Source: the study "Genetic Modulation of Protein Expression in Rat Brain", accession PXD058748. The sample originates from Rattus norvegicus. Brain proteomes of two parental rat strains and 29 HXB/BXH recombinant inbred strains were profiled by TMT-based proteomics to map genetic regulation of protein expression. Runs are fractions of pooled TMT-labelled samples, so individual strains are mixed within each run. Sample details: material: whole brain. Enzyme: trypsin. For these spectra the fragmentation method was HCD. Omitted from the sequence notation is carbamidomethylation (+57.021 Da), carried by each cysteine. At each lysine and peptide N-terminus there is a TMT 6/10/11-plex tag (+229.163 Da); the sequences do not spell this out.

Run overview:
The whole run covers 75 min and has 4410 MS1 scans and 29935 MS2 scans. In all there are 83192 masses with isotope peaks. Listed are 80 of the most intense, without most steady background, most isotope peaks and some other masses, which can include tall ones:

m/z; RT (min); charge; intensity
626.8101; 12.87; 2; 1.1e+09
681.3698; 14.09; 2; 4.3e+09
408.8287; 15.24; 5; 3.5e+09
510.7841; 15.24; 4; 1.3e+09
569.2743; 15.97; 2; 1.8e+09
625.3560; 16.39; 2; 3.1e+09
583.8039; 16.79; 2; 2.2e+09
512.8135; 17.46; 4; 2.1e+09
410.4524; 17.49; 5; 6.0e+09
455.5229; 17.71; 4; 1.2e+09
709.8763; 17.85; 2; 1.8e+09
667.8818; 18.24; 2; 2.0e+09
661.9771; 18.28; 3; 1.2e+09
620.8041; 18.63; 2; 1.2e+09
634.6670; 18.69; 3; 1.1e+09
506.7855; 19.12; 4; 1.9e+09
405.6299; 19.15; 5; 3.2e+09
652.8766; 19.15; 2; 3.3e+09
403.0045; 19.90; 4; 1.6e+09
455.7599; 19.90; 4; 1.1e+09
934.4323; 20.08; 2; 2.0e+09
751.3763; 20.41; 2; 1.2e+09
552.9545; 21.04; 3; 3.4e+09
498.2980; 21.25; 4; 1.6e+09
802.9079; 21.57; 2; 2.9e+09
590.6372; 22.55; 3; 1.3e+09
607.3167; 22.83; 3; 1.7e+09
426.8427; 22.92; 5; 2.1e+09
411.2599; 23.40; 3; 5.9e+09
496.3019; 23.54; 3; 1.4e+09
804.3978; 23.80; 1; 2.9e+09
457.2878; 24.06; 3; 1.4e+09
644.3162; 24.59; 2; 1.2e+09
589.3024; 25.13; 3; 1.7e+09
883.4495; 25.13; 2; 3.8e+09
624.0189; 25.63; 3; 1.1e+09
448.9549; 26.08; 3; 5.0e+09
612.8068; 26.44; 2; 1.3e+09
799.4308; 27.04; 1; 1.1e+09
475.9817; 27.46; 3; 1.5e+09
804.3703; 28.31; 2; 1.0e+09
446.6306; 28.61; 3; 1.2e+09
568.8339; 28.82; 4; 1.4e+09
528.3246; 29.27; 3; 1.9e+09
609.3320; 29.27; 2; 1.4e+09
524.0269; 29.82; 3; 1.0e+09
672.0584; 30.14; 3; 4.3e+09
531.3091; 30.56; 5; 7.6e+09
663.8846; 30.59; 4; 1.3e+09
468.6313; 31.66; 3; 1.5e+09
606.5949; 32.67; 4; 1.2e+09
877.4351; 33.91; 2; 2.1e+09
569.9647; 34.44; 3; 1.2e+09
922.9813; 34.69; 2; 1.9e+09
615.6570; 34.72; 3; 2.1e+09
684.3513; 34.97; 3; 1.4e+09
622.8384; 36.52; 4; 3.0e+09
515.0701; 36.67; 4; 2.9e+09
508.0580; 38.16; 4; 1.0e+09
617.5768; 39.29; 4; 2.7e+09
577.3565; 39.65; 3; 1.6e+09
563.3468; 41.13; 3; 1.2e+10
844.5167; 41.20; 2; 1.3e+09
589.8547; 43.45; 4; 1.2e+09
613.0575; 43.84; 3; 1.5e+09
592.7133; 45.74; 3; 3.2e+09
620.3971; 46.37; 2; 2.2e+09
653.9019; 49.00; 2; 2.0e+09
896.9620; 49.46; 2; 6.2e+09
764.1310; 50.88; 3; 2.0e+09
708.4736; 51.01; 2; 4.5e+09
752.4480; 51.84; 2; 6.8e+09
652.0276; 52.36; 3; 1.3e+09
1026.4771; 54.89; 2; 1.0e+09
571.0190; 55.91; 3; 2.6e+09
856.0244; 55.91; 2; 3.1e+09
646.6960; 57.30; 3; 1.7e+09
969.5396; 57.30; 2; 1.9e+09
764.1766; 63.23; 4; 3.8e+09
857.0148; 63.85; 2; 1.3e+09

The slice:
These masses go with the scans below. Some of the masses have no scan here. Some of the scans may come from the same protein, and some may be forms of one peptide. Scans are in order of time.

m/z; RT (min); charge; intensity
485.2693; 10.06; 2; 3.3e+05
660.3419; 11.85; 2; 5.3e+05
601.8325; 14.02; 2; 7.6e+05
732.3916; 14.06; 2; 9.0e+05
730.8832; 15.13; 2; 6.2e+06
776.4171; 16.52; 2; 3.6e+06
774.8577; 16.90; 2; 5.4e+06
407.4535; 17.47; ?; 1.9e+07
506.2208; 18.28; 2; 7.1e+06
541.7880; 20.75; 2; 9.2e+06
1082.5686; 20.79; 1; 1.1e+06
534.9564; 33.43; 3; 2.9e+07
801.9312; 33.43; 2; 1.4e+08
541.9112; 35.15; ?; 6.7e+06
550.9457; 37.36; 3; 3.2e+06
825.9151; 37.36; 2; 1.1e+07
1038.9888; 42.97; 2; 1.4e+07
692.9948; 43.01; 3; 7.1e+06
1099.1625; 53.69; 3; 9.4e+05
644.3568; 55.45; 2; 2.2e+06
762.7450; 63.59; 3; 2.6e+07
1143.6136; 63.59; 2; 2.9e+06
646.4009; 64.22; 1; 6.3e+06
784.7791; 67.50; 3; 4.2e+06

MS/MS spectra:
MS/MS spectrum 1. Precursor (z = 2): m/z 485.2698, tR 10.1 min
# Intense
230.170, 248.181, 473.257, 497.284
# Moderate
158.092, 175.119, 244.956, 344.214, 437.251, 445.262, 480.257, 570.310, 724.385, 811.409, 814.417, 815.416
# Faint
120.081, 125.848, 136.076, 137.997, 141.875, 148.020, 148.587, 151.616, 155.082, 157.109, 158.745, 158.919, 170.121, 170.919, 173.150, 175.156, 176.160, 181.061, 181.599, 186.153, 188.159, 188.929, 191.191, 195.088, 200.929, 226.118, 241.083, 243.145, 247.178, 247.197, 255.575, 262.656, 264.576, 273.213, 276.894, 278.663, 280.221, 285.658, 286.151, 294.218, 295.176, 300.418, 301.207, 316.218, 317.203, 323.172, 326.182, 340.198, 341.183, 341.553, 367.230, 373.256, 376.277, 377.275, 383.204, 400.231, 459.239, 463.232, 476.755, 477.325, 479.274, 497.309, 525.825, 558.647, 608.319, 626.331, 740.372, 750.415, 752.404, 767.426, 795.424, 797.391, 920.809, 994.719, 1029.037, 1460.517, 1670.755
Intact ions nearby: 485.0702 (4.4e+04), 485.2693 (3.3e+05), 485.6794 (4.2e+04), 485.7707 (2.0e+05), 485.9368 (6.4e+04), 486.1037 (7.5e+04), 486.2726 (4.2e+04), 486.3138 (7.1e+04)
Match: no peptide assigned

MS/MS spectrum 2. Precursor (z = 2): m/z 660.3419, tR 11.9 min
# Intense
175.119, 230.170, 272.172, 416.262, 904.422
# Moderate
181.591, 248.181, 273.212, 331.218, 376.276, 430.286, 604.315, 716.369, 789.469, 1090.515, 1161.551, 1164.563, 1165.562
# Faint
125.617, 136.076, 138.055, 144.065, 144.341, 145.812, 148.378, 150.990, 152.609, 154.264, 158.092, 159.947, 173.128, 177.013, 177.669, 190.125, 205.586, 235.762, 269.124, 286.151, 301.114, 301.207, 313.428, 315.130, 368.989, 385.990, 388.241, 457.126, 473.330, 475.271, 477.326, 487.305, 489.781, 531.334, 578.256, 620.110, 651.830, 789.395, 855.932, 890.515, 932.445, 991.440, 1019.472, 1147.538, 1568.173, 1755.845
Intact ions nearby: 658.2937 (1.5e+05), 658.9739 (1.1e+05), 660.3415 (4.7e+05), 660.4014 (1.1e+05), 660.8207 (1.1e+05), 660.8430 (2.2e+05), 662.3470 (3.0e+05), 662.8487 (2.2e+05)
Match: ASSEGQDLQR
Confidence in the match: 0.99
Source protein: Inositol hexakisphosphate and diphosphoinositol-pentakisphosphate kinase 1 (Ppip5k1, P0C644)
Ions assigned: tag ion at 230.170, b7+ at 904.422, y3+ at 416.262, y1+ at 175.119, b4+ at 604.315, y6+ at 716.369, a1+ at 273.212, precursor-NH3++ at 651.830, b2+ at 388.241, b3+ at 475.271, y9+ at 1019.472, b1+ at 301.207, y8+ at 932.445, int(GQD) at 301.114, b6+ at 789.395, int(EGQ) at 315.130, y1-NH3+ at 158.092, y2-NH3+ at 286.151

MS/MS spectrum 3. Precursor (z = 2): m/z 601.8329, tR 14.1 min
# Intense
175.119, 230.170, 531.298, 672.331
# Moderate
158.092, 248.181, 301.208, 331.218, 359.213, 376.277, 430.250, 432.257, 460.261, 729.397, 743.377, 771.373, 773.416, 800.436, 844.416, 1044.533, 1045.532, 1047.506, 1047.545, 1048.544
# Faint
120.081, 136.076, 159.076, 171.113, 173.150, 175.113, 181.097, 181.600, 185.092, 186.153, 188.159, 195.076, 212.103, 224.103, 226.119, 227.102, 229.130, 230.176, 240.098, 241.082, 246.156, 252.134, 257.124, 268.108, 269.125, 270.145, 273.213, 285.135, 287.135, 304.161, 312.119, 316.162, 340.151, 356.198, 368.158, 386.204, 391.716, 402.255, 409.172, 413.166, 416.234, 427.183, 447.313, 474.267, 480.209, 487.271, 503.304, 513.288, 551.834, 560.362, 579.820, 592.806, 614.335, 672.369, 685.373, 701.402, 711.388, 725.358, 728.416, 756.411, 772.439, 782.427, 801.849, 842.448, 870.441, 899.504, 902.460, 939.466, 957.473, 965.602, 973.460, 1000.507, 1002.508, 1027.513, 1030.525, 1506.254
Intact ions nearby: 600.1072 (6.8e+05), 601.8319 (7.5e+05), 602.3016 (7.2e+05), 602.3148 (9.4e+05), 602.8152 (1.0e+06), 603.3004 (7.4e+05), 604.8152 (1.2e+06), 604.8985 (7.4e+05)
Match: AETPTAVER
Confidence in the match: 0.99
Source protein: Transmembrane protein 128 (Tmem128, B2RZ32)
Ions assigned: y1+ at 175.119, tag ion at 230.170, b3+ at 531.298, b6+ at 800.436, b5+ at 729.397, b2+ at 430.250, y1-NH3+ at 158.092, y7+ at 773.416, b1+ at 301.208, a3+ at 503.304, a1+ at 273.213, y2-NH3+ at 287.135, y6+ at 672.369, b5-H2O+ at 711.388, y8+ at 902.460, a2+ at 402.255, b3-H2O+ at 513.288, b7+ at 899.504, a6+ at 772.439, int(PTA) at 270.145, int(PTA-H2O) at 252.134, y4+ at 474.267, a5+ at 701.402, y2+ at 304.161, b6-H2O+ at 782.427, y3-NH3+ at 386.204

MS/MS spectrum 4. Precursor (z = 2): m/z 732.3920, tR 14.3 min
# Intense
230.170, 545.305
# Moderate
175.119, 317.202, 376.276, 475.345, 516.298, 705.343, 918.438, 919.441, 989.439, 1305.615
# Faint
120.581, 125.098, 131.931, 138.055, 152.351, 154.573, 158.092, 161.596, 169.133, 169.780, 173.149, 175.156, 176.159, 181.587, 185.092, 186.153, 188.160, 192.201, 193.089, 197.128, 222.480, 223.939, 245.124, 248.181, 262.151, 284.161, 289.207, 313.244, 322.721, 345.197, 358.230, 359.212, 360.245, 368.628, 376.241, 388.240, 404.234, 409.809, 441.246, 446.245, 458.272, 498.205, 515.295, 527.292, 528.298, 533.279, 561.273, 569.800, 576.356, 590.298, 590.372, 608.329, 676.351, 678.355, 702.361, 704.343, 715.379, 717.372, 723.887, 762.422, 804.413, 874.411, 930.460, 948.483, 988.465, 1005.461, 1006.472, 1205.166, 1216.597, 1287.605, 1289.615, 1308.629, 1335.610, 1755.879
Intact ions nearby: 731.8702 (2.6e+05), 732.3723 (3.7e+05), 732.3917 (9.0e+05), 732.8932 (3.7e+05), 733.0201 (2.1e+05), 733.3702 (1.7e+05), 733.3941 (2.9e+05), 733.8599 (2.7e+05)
Match: SAQGEGDDVK
Confidence in the match: 0.99
Source protein: Cell adhesion molecule DSCAML1 (Dscaml1, D3ZPL7)
Ions assigned: tag ion at 230.170, y1+ at 376.276, b1+ at 317.202, y2+ at 475.345, b8+ at 989.439, b3+ at 516.298, y3+ at 590.372, b7+ at 874.411, a1+ at 289.207, y7+ at 948.483, b5+ at 702.361, b2+ at 388.240, a2+ at 360.245, y5+ at 762.422

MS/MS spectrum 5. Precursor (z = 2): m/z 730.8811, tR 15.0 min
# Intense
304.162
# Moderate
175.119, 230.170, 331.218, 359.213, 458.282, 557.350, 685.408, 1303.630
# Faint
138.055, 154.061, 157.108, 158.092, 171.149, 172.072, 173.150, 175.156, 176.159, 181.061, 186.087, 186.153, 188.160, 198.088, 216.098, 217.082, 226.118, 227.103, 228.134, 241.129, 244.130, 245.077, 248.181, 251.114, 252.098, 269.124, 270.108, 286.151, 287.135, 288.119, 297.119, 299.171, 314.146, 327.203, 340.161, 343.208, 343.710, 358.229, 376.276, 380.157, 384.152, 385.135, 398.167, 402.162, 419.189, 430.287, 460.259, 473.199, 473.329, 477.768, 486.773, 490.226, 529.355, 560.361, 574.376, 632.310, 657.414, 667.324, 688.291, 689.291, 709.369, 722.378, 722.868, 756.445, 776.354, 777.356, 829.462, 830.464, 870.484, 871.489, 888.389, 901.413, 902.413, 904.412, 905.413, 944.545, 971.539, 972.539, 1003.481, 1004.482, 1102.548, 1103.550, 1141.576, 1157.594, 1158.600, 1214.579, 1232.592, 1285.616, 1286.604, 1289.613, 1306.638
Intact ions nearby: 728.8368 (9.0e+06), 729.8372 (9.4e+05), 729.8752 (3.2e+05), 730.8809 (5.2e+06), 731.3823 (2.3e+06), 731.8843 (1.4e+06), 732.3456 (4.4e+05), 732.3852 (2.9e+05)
Match: EVVQANTADER
Confidence in the match: 0.99
Source protein: Sestrin 3 (Sesn3, A0ABK0LZQ4)
Ions assigned: y2+ at 304.162, b1+ at 359.213, tag ion at 230.170, y1+ at 175.119, b2+ at 458.282, b3+ at 557.350, b4+ at 685.408, a1+ at 331.218, a2+ at 430.287, y2-NH3+ at 287.135, y1-NH3+ at 158.092, b5+ at 756.445, int(QAN) at 314.146, y2-H2O+ at 286.151, a3+ at 529.355, y9+ at 1003.481, y3-NH3+ at 402.162, int(TAD-H2O) at 270.108, int(VQ) at 228.134, a4+ at 657.414, y8+ at 904.412, y7+ at 776.354, y3+ at 419.189, b6+ at 870.484, int(TAD) at 288.119, y10+ at 1102.548, int(DE) at 245.077, b9+ at 1157.594, int(VVQ) at 327.203, y4+ at 490.226, int(NT) at 216.098, int(NT-H2O) at 198.088, b7+ at 971.539, int(AN) at 186.087, y1-H2O+ at 157.108, y4-NH3+ at 473.199, y6-NH3+ at 688.291, int(VQA) at 299.171, int(DE-CO) at 217.082

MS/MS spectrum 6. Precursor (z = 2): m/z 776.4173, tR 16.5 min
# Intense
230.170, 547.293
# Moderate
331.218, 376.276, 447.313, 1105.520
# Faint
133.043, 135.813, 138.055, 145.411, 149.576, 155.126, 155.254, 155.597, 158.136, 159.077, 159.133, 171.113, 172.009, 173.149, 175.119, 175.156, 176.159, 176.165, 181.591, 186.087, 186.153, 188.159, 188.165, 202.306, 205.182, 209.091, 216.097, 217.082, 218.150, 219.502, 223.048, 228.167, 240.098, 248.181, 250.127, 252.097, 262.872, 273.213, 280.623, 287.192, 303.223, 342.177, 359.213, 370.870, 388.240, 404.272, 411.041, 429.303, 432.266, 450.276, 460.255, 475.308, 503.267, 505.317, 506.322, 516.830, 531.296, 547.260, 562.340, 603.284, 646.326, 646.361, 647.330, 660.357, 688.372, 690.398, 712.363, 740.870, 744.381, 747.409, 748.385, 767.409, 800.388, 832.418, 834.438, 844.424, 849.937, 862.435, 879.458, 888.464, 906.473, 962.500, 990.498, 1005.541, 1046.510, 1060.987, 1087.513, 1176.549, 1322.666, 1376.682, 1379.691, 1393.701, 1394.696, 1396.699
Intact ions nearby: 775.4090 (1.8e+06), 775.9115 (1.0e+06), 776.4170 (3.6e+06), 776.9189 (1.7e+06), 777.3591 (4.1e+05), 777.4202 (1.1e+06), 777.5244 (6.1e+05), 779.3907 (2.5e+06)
Match: TTDVESQDAK
Confidence in the match: 0.99
Source protein: Zinc finger protein 830 (Znf830, Q3MHS2)
Ions assigned: tag ion at 230.170, b3+ at 547.293, y2+ at 447.313, y1+ at 376.276, b8+ at 1105.520, b1+ at 331.218, a1+ at 303.223, b4+ at 646.361, y3+ at 562.340, b2+ at 432.266, y7+ at 1005.541, y4+ at 690.398, y6+ at 906.473, b7+ at 990.498, int(TD) at 217.082, b6-H2O+ at 844.424, y6-H2O+ at 888.464, a7+ at 962.500, b6+ at 862.435, a2+ at 404.272, int(SQ) at 216.097, b9+ at 1176.549, precursor-H2O++ at 767.409, a6+ at 834.438, y2-H2O+ at 429.303, b8-H2O+ at 1087.513

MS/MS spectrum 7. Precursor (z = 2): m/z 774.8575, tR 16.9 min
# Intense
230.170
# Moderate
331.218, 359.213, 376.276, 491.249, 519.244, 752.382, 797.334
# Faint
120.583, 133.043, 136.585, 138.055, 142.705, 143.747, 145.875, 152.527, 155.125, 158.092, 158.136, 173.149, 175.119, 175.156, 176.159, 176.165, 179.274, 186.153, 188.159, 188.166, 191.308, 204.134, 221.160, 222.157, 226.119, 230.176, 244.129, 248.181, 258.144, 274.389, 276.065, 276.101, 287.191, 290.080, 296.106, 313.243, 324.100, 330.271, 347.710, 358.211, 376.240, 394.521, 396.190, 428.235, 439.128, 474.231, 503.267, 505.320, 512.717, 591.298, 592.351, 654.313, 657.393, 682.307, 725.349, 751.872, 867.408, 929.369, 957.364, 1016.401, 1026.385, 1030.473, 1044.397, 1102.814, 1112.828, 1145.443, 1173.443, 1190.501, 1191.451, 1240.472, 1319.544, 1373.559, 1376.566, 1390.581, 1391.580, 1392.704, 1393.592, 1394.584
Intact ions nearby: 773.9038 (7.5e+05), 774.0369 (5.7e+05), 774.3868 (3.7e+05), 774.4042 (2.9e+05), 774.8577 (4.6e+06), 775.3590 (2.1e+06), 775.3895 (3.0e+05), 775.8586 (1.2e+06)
Match: ECYDCSEK
Confidence in the match: 0.99
Source protein: 1-phosphatidylinositol 3-phosphate 5-kinase (Pikfyve, A0A8I5YBG1)
Ions assigned: tag ion at 230.170, b4+ at 797.334, b1+ at 359.213, y1+ at 376.276, y4+ at 752.382, b2+ at 519.244, a1+ at 331.218, a2+ at 491.249, a3+ at 654.313, a5+ at 929.369, b5+ at 957.364, y2+ at 505.320, y5+ at 867.408, b3+ at 682.307, b7+ at 1173.443, a6+ at 1016.401, b6+ at 1044.397, y3+ at 592.351, int(CY-CO) at 296.106, int(CYD) at 439.128, y7+ at 1190.501, a7+ at 1145.443, y6+ at 1030.473, b6-H2O+ at 1026.385, int(DC) at 276.065, int(CY) at 324.100, imm(C(cam)) at 133.043

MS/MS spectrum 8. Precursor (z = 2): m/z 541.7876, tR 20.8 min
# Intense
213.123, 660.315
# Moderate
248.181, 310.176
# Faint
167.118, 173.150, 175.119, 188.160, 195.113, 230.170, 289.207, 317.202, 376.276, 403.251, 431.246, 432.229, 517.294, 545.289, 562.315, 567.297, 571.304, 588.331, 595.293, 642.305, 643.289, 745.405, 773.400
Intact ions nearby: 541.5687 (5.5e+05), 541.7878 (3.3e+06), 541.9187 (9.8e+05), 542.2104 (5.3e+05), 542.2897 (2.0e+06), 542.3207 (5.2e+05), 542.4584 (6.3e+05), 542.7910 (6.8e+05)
Match: SNNDIPPP
Confidence in the match: 0.99
Source protein: Ataxin-10 (Atxn10, Q9ER24)
Ions assigned: b4+ at 660.315, y2+ at 213.123, y3+ at 310.176, tag ion at 230.170, b3+ at 545.289, b5+ at 773.400, b2+ at 431.246, a5+ at 745.405, y2-H2O+ at 195.113, b1+ at 317.202, b4-NH3+ at 643.289, a3+ at 517.294, b4-H2O+ at 642.305, a1+ at 289.207, a2+ at 403.251

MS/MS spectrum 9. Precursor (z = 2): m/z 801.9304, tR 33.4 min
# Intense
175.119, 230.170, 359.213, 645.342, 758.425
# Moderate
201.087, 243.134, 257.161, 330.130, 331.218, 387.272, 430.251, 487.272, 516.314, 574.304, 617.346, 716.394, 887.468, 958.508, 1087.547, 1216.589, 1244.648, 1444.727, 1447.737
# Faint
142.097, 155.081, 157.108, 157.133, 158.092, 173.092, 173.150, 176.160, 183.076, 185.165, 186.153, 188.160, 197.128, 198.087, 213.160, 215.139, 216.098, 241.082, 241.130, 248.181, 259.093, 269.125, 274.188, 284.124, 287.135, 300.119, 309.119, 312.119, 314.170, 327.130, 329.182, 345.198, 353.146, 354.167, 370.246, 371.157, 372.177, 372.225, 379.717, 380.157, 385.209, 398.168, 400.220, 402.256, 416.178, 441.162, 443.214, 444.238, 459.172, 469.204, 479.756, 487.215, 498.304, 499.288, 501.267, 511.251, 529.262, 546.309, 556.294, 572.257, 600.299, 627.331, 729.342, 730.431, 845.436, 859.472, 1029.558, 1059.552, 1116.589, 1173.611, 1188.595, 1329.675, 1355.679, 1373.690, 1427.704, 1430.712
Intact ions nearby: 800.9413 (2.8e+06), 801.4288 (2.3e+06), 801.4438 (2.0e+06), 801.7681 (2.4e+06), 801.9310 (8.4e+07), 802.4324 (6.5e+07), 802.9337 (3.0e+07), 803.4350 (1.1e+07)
Match: EAGSAIEAEELVR
Confidence in the match: 0.99
Source protein: Chondroitin sulfate proteoglycan 5 (Cspg5, Q9ERQ6)
Ions assigned: b5+ at 645.342, tag ion at 230.170, y1+ at 175.119, b1+ at 359.213, b6+ at 758.425, b7+ at 887.468, b4+ at 574.304, a1+ at 331.218, y6+ at 716.394, y12+ at 1244.648, y4+ at 516.314, y3+ at 387.272, b8+ at 958.508, b9+ at 1087.547, a5+ at 617.346, int(EAE) at 330.130, b2+ at 430.251, b3+ at 487.272, b10+ at 1216.589, int(EA) at 201.087, y2-NH3+ at 257.161, int(IE) at 243.134, a4+ at 546.309, y11+ at 1173.611, int(AIE) at 314.170, y1-NH3+ at 158.092, int(IE-CO) at 215.139, y2+ at 274.188, a2+ at 402.256, int(EE) at 259.093, b5-H2O+ at 627.331, int(EA-CO) at 173.092, int(AGS-H2O) at 198.087, a6+ at 730.431, b4-H2O+ at 556.294, int(LV-CO) at 185.165, int(EE-H2O) at 241.082, int(EAE-H2O) at 312.119, int(IEAE) at 443.214, y7+ at 845.436, y10+ at 1116.589, y9+ at 1029.558, y3-NH3+ at 370.246, int(EA-H2O) at 183.076, int(AGSA) at 287.135, int(EAEE) at 459.172, a7+ at 859.472, int(EEL-H2O) at 354.167, int(EEL) at 372.177, a9+ at 1059.552, int(LV) at 213.160, a10+ at 1188.595, y4-H2O+ at 498.304, y1-H2O+ at 157.108, int(AGS) at 216.098, y4-NH3+ at 499.288, int(AIEA) at 385.209, b11+ at 1329.675, int(GSAI) at 329.182

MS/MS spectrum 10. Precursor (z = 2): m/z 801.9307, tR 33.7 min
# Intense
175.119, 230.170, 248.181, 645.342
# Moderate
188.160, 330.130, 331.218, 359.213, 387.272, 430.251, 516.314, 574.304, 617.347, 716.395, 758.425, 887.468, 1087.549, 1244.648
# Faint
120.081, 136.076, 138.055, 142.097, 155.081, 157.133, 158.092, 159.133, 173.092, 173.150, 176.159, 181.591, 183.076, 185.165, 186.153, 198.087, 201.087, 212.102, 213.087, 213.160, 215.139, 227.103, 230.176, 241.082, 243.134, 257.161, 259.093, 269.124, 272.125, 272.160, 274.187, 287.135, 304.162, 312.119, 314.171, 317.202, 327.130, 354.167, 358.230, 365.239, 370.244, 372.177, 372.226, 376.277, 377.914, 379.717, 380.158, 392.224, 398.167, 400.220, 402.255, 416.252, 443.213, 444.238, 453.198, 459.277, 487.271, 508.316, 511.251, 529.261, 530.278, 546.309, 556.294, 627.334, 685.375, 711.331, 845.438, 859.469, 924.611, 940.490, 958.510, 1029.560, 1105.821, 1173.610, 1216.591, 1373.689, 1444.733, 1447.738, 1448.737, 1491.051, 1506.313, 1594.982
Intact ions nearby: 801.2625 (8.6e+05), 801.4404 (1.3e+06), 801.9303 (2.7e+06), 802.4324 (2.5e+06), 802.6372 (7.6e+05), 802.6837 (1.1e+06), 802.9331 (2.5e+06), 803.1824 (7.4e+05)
The same precursor as scan 9 and at about the same time. The peaks in common include scan 9's y2+, y3+, y4+, y6+, y7+, y9+, y11+ and y12+.
Match: EAGSAIEAEELVR
Confidence in the match: 0.99
Source protein: Chondroitin sulfate proteoglycan 5 (Cspg5, Q9ERQ6)
Ions assigned: tag ion at 230.170, b5+ at 645.342, y1+ at 175.119, b1+ at 359.213, b6+ at 758.425, b4+ at 574.304, a1+ at 331.218, b7+ at 887.468, y6+ at 716.395, y3+ at 387.272, y12+ at 1244.648, y4+ at 516.314, b9+ at 1087.549, a5+ at 617.347, b2+ at 430.251, int(EAE) at 330.130, b8+ at 958.510, b10+ at 1216.591, int(EA) at 201.087, y2-NH3+ at 257.161, y1-NH3+ at 158.092, int(IE) at 243.134, y11+ at 1173.610, int(IE-CO) at 215.139, b4-H2O+ at 556.294, a4+ at 546.309, int(EE-H2O) at 241.082, a2+ at 402.255, int(EAE-H2O) at 312.119, int(EA-CO) at 173.092, a7+ at 859.469, int(EE) at 259.093, int(IEAE) at 443.213, y2+ at 274.187, int(AIE) at 314.171, b5-H2O+ at 627.334, int(AGSA) at 287.135, b3+ at 487.271, int(EA-H2O) at 183.076, int(LV-CO) at 185.165, int(EEL) at 372.177, y9+ at 1029.560, int(EEL-H2O) at 354.167, int(LV) at 213.160, y3-NH3+ at 370.244, b8-H2O+ at 940.490, y7+ at 845.438, a3+ at 459.277, int(SAI) at 272.160

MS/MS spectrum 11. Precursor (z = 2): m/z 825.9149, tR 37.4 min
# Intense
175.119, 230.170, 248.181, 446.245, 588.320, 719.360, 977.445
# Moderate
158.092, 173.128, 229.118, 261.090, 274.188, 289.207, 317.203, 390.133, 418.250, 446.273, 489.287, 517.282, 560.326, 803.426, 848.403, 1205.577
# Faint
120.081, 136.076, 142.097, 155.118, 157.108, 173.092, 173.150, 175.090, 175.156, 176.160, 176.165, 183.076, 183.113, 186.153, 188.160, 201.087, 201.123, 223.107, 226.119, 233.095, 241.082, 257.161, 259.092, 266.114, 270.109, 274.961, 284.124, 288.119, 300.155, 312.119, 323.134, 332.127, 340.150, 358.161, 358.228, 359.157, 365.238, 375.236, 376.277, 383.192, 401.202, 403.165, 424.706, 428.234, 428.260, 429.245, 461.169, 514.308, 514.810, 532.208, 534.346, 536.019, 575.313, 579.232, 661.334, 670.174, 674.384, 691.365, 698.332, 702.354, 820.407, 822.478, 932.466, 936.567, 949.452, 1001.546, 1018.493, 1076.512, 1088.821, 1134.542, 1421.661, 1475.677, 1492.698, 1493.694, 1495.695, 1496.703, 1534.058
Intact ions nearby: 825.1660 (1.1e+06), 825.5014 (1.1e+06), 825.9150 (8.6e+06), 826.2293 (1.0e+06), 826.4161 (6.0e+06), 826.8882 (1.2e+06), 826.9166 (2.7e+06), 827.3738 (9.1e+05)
Match: SEAAMEEVEATVR
Confidence in the match: 0.99
Source protein: Iron-sulfur cluster co-chaperone protein HscB (Hscb, D3ZME7)
Ions assigned: tag ion at 230.170, b4+ at 588.320, b7+ at 977.445, y1+ at 175.119, b2+ at 446.245, b5+ at 719.360, b3+ at 517.282, b6+ at 848.403, y4+ at 446.273, a2+ at 418.250, b1+ at 317.203, int(MEE) at 390.133, int(ME) at 261.090, a1+ at 289.207, a4+ at 560.326, y7+ at 803.426, int(TV-CO) at 173.128, int(EV) at 229.118, y1-NH3+ at 158.092, a3+ at 489.287, y2+ at 274.188, y2-NH3+ at 257.161, int(TV) at 201.123, int(EE) at 259.092, a5+ at 691.365, int(EE-H2O) at 241.082, y6+ at 674.384, int(EEV) at 358.161, int(ME-CO) at 233.095, b8+ at 1076.512, y3+ at 375.236, int(TV-H2O) at 183.113, int(EEV-H2O) at 340.150, a7+ at 949.452, y8+ at 932.466, int(AMEE) at 461.169, int(EAAM) at 403.165, int(EA-H2O) at 183.076, a6+ at 820.407, y10+ at 1134.542, int(AME) at 332.127, y5+ at 575.313, b2-H2O+ at 428.234, int(AT) at 173.092, y4-NH3+ at 429.245, int(VEA) at 300.155, y1-H2O+ at 157.108, y4-H2O+ at 428.260, int(VEAT) at 401.202, int(EA) at 201.087

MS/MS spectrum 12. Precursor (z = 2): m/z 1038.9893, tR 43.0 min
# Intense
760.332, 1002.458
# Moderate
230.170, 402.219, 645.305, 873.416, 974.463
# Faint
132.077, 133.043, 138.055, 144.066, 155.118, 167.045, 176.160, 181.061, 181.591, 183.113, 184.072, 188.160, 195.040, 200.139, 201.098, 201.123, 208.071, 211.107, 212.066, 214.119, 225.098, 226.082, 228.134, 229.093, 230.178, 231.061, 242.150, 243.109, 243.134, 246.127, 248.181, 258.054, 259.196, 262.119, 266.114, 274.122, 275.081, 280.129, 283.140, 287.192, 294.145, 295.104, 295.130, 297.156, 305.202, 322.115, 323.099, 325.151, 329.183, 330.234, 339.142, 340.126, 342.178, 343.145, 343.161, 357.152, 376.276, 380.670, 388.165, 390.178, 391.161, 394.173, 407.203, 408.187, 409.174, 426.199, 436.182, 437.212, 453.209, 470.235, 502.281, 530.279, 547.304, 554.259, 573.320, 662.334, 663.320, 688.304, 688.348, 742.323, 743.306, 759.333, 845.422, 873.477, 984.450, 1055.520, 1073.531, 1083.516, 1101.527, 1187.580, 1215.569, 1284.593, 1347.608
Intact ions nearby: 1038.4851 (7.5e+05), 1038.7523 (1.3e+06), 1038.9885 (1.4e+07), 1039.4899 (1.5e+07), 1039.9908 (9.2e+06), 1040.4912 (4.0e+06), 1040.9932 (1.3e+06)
Match: GDQDDLEVNCLQNNLT
Confidence in the match: 0.99
Source protein: Chondroitin sulfate proteoglycan 5 (Cspg5, Q9ERQ6)
Ions assigned: b5+ at 760.332, b7+ at 1002.458, b6+ at 873.416, b4+ at 645.305, b2+ at 402.219, tag ion at 230.170, a7+ at 974.463, b8+ at 1101.527, b9+ at 1215.569, int(NC) at 275.081, int(CL-CO) at 246.127, b3+ at 530.279, a6+ at 845.422, int(NN) at 229.093, int(NNL) at 342.178, a8+ at 1073.531, int(NCL) at 388.165, int(CL) at 274.122, imm(C(cam)) at 133.043, b1+ at 287.192, int(VN) at 214.119, int(QNN) at 357.152, b7-H2O+ at 984.450, int(QN) at 243.109, int(NL-CO) at 200.139, b5-H2O+ at 742.323, int(LE) at 243.134, int(EVN-H2O) at 325.151, a9+ at 1187.580, b8-H2O+ at 1083.516, y3-H2O+ at 329.183, int(LQ) at 242.150, a1+ at 259.196, int(LQNN) at 470.235, int(DD) at 231.061, a3+ at 502.281, b5-NH3+ at 743.306, int(NL) at 228.134, int(EVN) at 343.161, int(NN-CO) at 201.098

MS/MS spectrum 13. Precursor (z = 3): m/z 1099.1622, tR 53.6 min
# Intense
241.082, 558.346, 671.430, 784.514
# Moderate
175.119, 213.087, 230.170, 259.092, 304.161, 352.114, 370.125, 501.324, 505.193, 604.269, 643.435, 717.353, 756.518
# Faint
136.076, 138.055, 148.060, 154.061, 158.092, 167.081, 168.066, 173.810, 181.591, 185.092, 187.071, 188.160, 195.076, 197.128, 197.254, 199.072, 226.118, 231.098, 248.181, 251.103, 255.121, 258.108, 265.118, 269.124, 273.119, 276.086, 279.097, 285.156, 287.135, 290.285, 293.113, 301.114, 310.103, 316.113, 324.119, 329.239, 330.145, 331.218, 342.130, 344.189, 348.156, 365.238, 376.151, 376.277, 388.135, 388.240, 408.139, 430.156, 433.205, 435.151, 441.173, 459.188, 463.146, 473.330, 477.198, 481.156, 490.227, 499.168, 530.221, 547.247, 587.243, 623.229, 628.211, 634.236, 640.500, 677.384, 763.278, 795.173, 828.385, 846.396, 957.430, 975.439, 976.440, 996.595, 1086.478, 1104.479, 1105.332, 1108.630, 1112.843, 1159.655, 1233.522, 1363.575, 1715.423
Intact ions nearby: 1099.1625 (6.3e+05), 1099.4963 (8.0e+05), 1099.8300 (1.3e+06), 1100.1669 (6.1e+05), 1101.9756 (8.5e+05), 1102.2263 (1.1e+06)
Match: TGLGLLPDYEEEEEEEEEEELGGGEER
Confidence in the match: 0.99
Source protein: Zinc finger protein 830 (Znf830, Q3MHS2)
Ions assigned: b5+ at 671.430, b4+ at 558.346, b6+ at 784.514, int(EE-H2O) at 241.082, a5+ at 643.435, int(PD) at 213.087, y6+ at 604.269, int(EE) at 259.092, y1+ at 175.119, y2+ at 304.161, y7+ at 717.353, tag ion at 230.170, b3+ at 501.324, int(EEE-H2O) at 370.125, a6+ at 756.518, int(PDYE) at 505.193, int(EEE) at 388.135, int(PDY) at 376.151, int(EE-CO) at 231.098, b8+ at 996.595, a3+ at 473.330, b2+ at 388.240, imm(Y) at 136.076, y5+ at 547.247, y8+ at 846.396, y9+ iso1 at 976.440, int(PDYEE) at 634.236, int(GE) at 187.071, y9+ at 975.439, int(PD-CO) at 185.092, y10+ at 1104.479, b1+ at 331.218, y11+ at 1233.522, y4+ at 490.227, int(YE) at 293.113, y1-NH3+ at 158.092, int(DY-CO) at 251.103, y6-NH3+ at 587.243, y8-H2O+ at 828.385, int(GGGE) at 301.114, y2-NH3+ at 287.135, int(PDYEEE) at 763.278, y9-H2O+ at 957.430, int(YE-CO) at 265.118, int(GEE) at 316.113, y10-H2O+ at 1086.478, int(DYE) at 408.139, int(DY) at 279.097, y5-NH3+ at 530.221, y3+ at 433.205, b9+ at 1159.655, int(LGGG) at 285.156

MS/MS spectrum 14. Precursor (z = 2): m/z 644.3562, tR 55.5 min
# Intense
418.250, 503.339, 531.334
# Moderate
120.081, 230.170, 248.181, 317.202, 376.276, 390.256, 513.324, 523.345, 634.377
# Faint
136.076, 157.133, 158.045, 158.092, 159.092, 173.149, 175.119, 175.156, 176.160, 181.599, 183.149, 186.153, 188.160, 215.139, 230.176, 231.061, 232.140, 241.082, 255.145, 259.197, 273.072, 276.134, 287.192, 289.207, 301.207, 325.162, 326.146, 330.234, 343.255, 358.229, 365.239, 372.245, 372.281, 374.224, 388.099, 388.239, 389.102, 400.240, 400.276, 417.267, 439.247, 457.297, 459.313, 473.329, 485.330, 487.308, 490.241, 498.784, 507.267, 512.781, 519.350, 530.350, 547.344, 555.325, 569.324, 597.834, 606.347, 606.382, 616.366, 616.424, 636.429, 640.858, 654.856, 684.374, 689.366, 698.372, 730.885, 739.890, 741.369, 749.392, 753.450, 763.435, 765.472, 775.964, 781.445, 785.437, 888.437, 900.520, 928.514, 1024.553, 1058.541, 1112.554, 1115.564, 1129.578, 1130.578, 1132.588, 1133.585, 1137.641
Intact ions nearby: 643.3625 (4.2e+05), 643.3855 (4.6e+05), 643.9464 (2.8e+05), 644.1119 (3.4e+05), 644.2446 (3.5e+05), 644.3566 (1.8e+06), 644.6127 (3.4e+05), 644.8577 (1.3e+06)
Match: GLFSFFQGR
Confidence in the match: 0.99
Source protein: MAU2 chromatid cohesion factor homolog (Mau2, D3Z8G8)
Ions assigned: tag ion at 230.170, imm(F) at 120.081, b4+ at 634.377, b5+ at 781.445, y1+ at 175.119, b3+ at 547.344, b2+ at 400.276, a2+ at 372.281, b1+ at 287.192, y1-NH3+ at 158.092, a5+ at 753.450, y7+ at 888.437, b4-H2O+ at 616.366, a6+ at 900.520, b6+ at 928.514, y2+ at 232.140, a1+ at 259.197, y4+ at 507.267, a3+ at 519.350, y6+ at 741.369, b5-H2O+ at 763.435, a4+ at 606.382, y4-NH3+ at 490.241

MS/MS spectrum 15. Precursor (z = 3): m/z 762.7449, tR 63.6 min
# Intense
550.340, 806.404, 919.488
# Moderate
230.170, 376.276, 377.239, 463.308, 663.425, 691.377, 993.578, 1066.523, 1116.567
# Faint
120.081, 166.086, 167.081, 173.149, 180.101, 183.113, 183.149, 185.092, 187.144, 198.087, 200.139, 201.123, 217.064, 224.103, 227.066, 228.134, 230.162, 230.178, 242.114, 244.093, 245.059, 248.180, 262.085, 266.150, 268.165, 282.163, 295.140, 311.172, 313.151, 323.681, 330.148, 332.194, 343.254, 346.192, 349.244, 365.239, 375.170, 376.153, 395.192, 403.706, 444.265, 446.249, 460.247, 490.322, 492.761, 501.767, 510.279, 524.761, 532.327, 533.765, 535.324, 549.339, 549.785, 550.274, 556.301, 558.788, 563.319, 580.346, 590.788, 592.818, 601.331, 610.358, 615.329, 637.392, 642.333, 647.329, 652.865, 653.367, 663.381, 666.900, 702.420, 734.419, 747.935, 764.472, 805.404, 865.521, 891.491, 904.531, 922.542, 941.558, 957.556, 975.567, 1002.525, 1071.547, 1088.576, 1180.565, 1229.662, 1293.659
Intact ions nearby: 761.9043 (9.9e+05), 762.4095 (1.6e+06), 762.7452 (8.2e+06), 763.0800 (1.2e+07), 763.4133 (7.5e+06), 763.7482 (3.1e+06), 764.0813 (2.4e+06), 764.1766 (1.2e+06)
Match: FWQDLM[+15.9949]NIAGTTLSSK
Confidence in the match: 0.99
Source protein: T-complex protein 1 subunit beta (Cct2, Q5XIM9)
Ions assigned: b4+ at 806.404, y3+ at 550.340, b5+ at 919.488, tag ion at 230.170, y2+ at 463.308, y1+ at 376.276, y4+ at 663.425, y8+ at 993.578, b7-CH4SO+ at 1116.567, b3+ at 691.377, b1+ at 377.239, b6+ at 1066.523, int(M[+15.9949]N) at 262.085, b2+ at 563.319, y7+ at 922.542, b7+ at 1180.565, y5+ at 764.472, b6-CH4SO+ at 1002.525, imm(F) at 120.081, y8-H2O+ at 975.567, y7-H2O+ at 904.531, int(NI-CO) at 200.139, a1+ at 349.244, int(LS) at 201.123, int(LM[+15.9949]N) at 375.170, y6+ at 865.521, int(NI) at 228.134, a3+ at 663.381, a5+ at 891.491, int(LS-H2O) at 183.113, a2+ at 535.324, y3-H2O+ at 532.327, b8+ at 1293.659, int(QD) at 244.093, int(DLM[+15.9949]) at 376.153

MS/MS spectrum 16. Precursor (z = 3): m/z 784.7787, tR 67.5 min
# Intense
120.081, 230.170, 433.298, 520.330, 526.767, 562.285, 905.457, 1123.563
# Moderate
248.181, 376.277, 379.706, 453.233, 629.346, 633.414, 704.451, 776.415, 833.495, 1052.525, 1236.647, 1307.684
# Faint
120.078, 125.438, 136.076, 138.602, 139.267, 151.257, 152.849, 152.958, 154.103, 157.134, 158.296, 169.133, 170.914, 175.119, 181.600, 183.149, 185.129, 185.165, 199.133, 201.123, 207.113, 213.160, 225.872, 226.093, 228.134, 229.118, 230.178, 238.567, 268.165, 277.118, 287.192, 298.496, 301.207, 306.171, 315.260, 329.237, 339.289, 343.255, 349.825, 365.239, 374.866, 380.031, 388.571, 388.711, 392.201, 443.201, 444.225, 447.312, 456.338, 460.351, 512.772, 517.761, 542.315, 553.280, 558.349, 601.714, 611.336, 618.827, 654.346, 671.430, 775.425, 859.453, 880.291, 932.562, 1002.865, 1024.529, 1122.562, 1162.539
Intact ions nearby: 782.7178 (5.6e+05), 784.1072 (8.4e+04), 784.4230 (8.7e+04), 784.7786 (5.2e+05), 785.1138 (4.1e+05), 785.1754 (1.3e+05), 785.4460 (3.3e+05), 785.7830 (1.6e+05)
Match: GPGTSFEFALAIVEALSGK
Confidence in the match: 0.99
Source protein: Parkinson disease protein 7 homolog (Park7, O88767)
Ions assigned: b7+ at 905.457, imm(F) at 120.081, b9+ at 1123.563, y2+ at 433.298, y3+ at 520.330, tag ion at 230.170, y5+ at 704.451, y4+ at 633.414, y1+ at 376.277, b8+ at 1052.525, b11+ at 1307.684, b5+ at 629.346, b10+ at 1236.647, y6+ at 833.495, b6+ at 776.415, b5-H2O+ at 611.336, y7+ at 932.562, int(IV-CO) at 185.165, int(AL-CO) at 157.134, b4+ at 542.315, a8+ at 1024.529, int(LS) at 201.123, int(VE) at 229.118, int(AL) at 185.129, int(FE) at 277.118, b1+ at 287.192, int(IV) at 213.160

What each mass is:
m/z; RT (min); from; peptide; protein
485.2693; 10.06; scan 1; not assigned; -
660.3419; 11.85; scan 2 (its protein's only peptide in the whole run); ASSEGQDLQR; Ppip5k1 (rests on one peptide)
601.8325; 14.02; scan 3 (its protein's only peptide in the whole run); AETPTAVER; Tmem128 (rests on one peptide)
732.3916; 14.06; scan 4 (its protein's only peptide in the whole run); SAQGEGDDVK; Dscaml1 (rests on one peptide)
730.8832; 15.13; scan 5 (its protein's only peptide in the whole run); EVVQANTADER; Sesn3 (rests on one peptide)
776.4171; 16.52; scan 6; TTDVESQDAK; Znf830
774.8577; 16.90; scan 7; ECYDCSEK; Pikfyve
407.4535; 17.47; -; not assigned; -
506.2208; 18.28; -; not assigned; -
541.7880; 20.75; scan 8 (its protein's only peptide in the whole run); SNNDIPPP; Atxn10 (rests on one peptide)
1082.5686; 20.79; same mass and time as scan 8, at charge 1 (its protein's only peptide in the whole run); SNNDIPPP; Atxn10 (rests on one peptide)
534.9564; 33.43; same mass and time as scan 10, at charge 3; EAGSAIEAEELVR; Cspg5
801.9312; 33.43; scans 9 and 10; EAGSAIEAEELVR; Cspg5
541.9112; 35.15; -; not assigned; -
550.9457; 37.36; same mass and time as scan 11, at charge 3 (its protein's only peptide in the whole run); SEAAMEEVEATVR; Hscb (rests on one peptide)
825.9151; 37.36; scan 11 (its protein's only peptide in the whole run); SEAAMEEVEATVR; Hscb (rests on one peptide)
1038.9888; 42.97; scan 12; GDQDDLEVNCLQNNLT; Cspg5
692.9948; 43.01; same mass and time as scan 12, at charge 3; GDQDDLEVNCLQNNLT; Cspg5
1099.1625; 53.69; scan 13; TGLGLLPDYEEEEEEEEEEELGGGEER; Znf830
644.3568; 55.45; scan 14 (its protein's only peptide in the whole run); GLFSFFQGR; Mau2 (rests on one peptide)
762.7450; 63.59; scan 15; FWQDLM[+15.9949]NIAGTTLSSK; Cct2
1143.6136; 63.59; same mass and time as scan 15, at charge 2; FWQDLM[+15.9949]NIAGTTLSSK; Cct2
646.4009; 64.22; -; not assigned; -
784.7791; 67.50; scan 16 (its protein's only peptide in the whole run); GPGTSFEFALAIVEALSGK; Park7 (rests on one peptide)

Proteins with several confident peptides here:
- Scans 6 and 13: 2 peptides of Zinc finger protein 830 (Znf830, Q3MHS2). These scans cover residues 105-114 and 149-175 of its 370 residues.
- Scans 9, 10 and 12: 2 peptides of Chondroitin sulfate proteoglycan 5 (Cspg5, Q9ERQ6). These scans cover residues 35-47 and 556-571 of its 571 residues.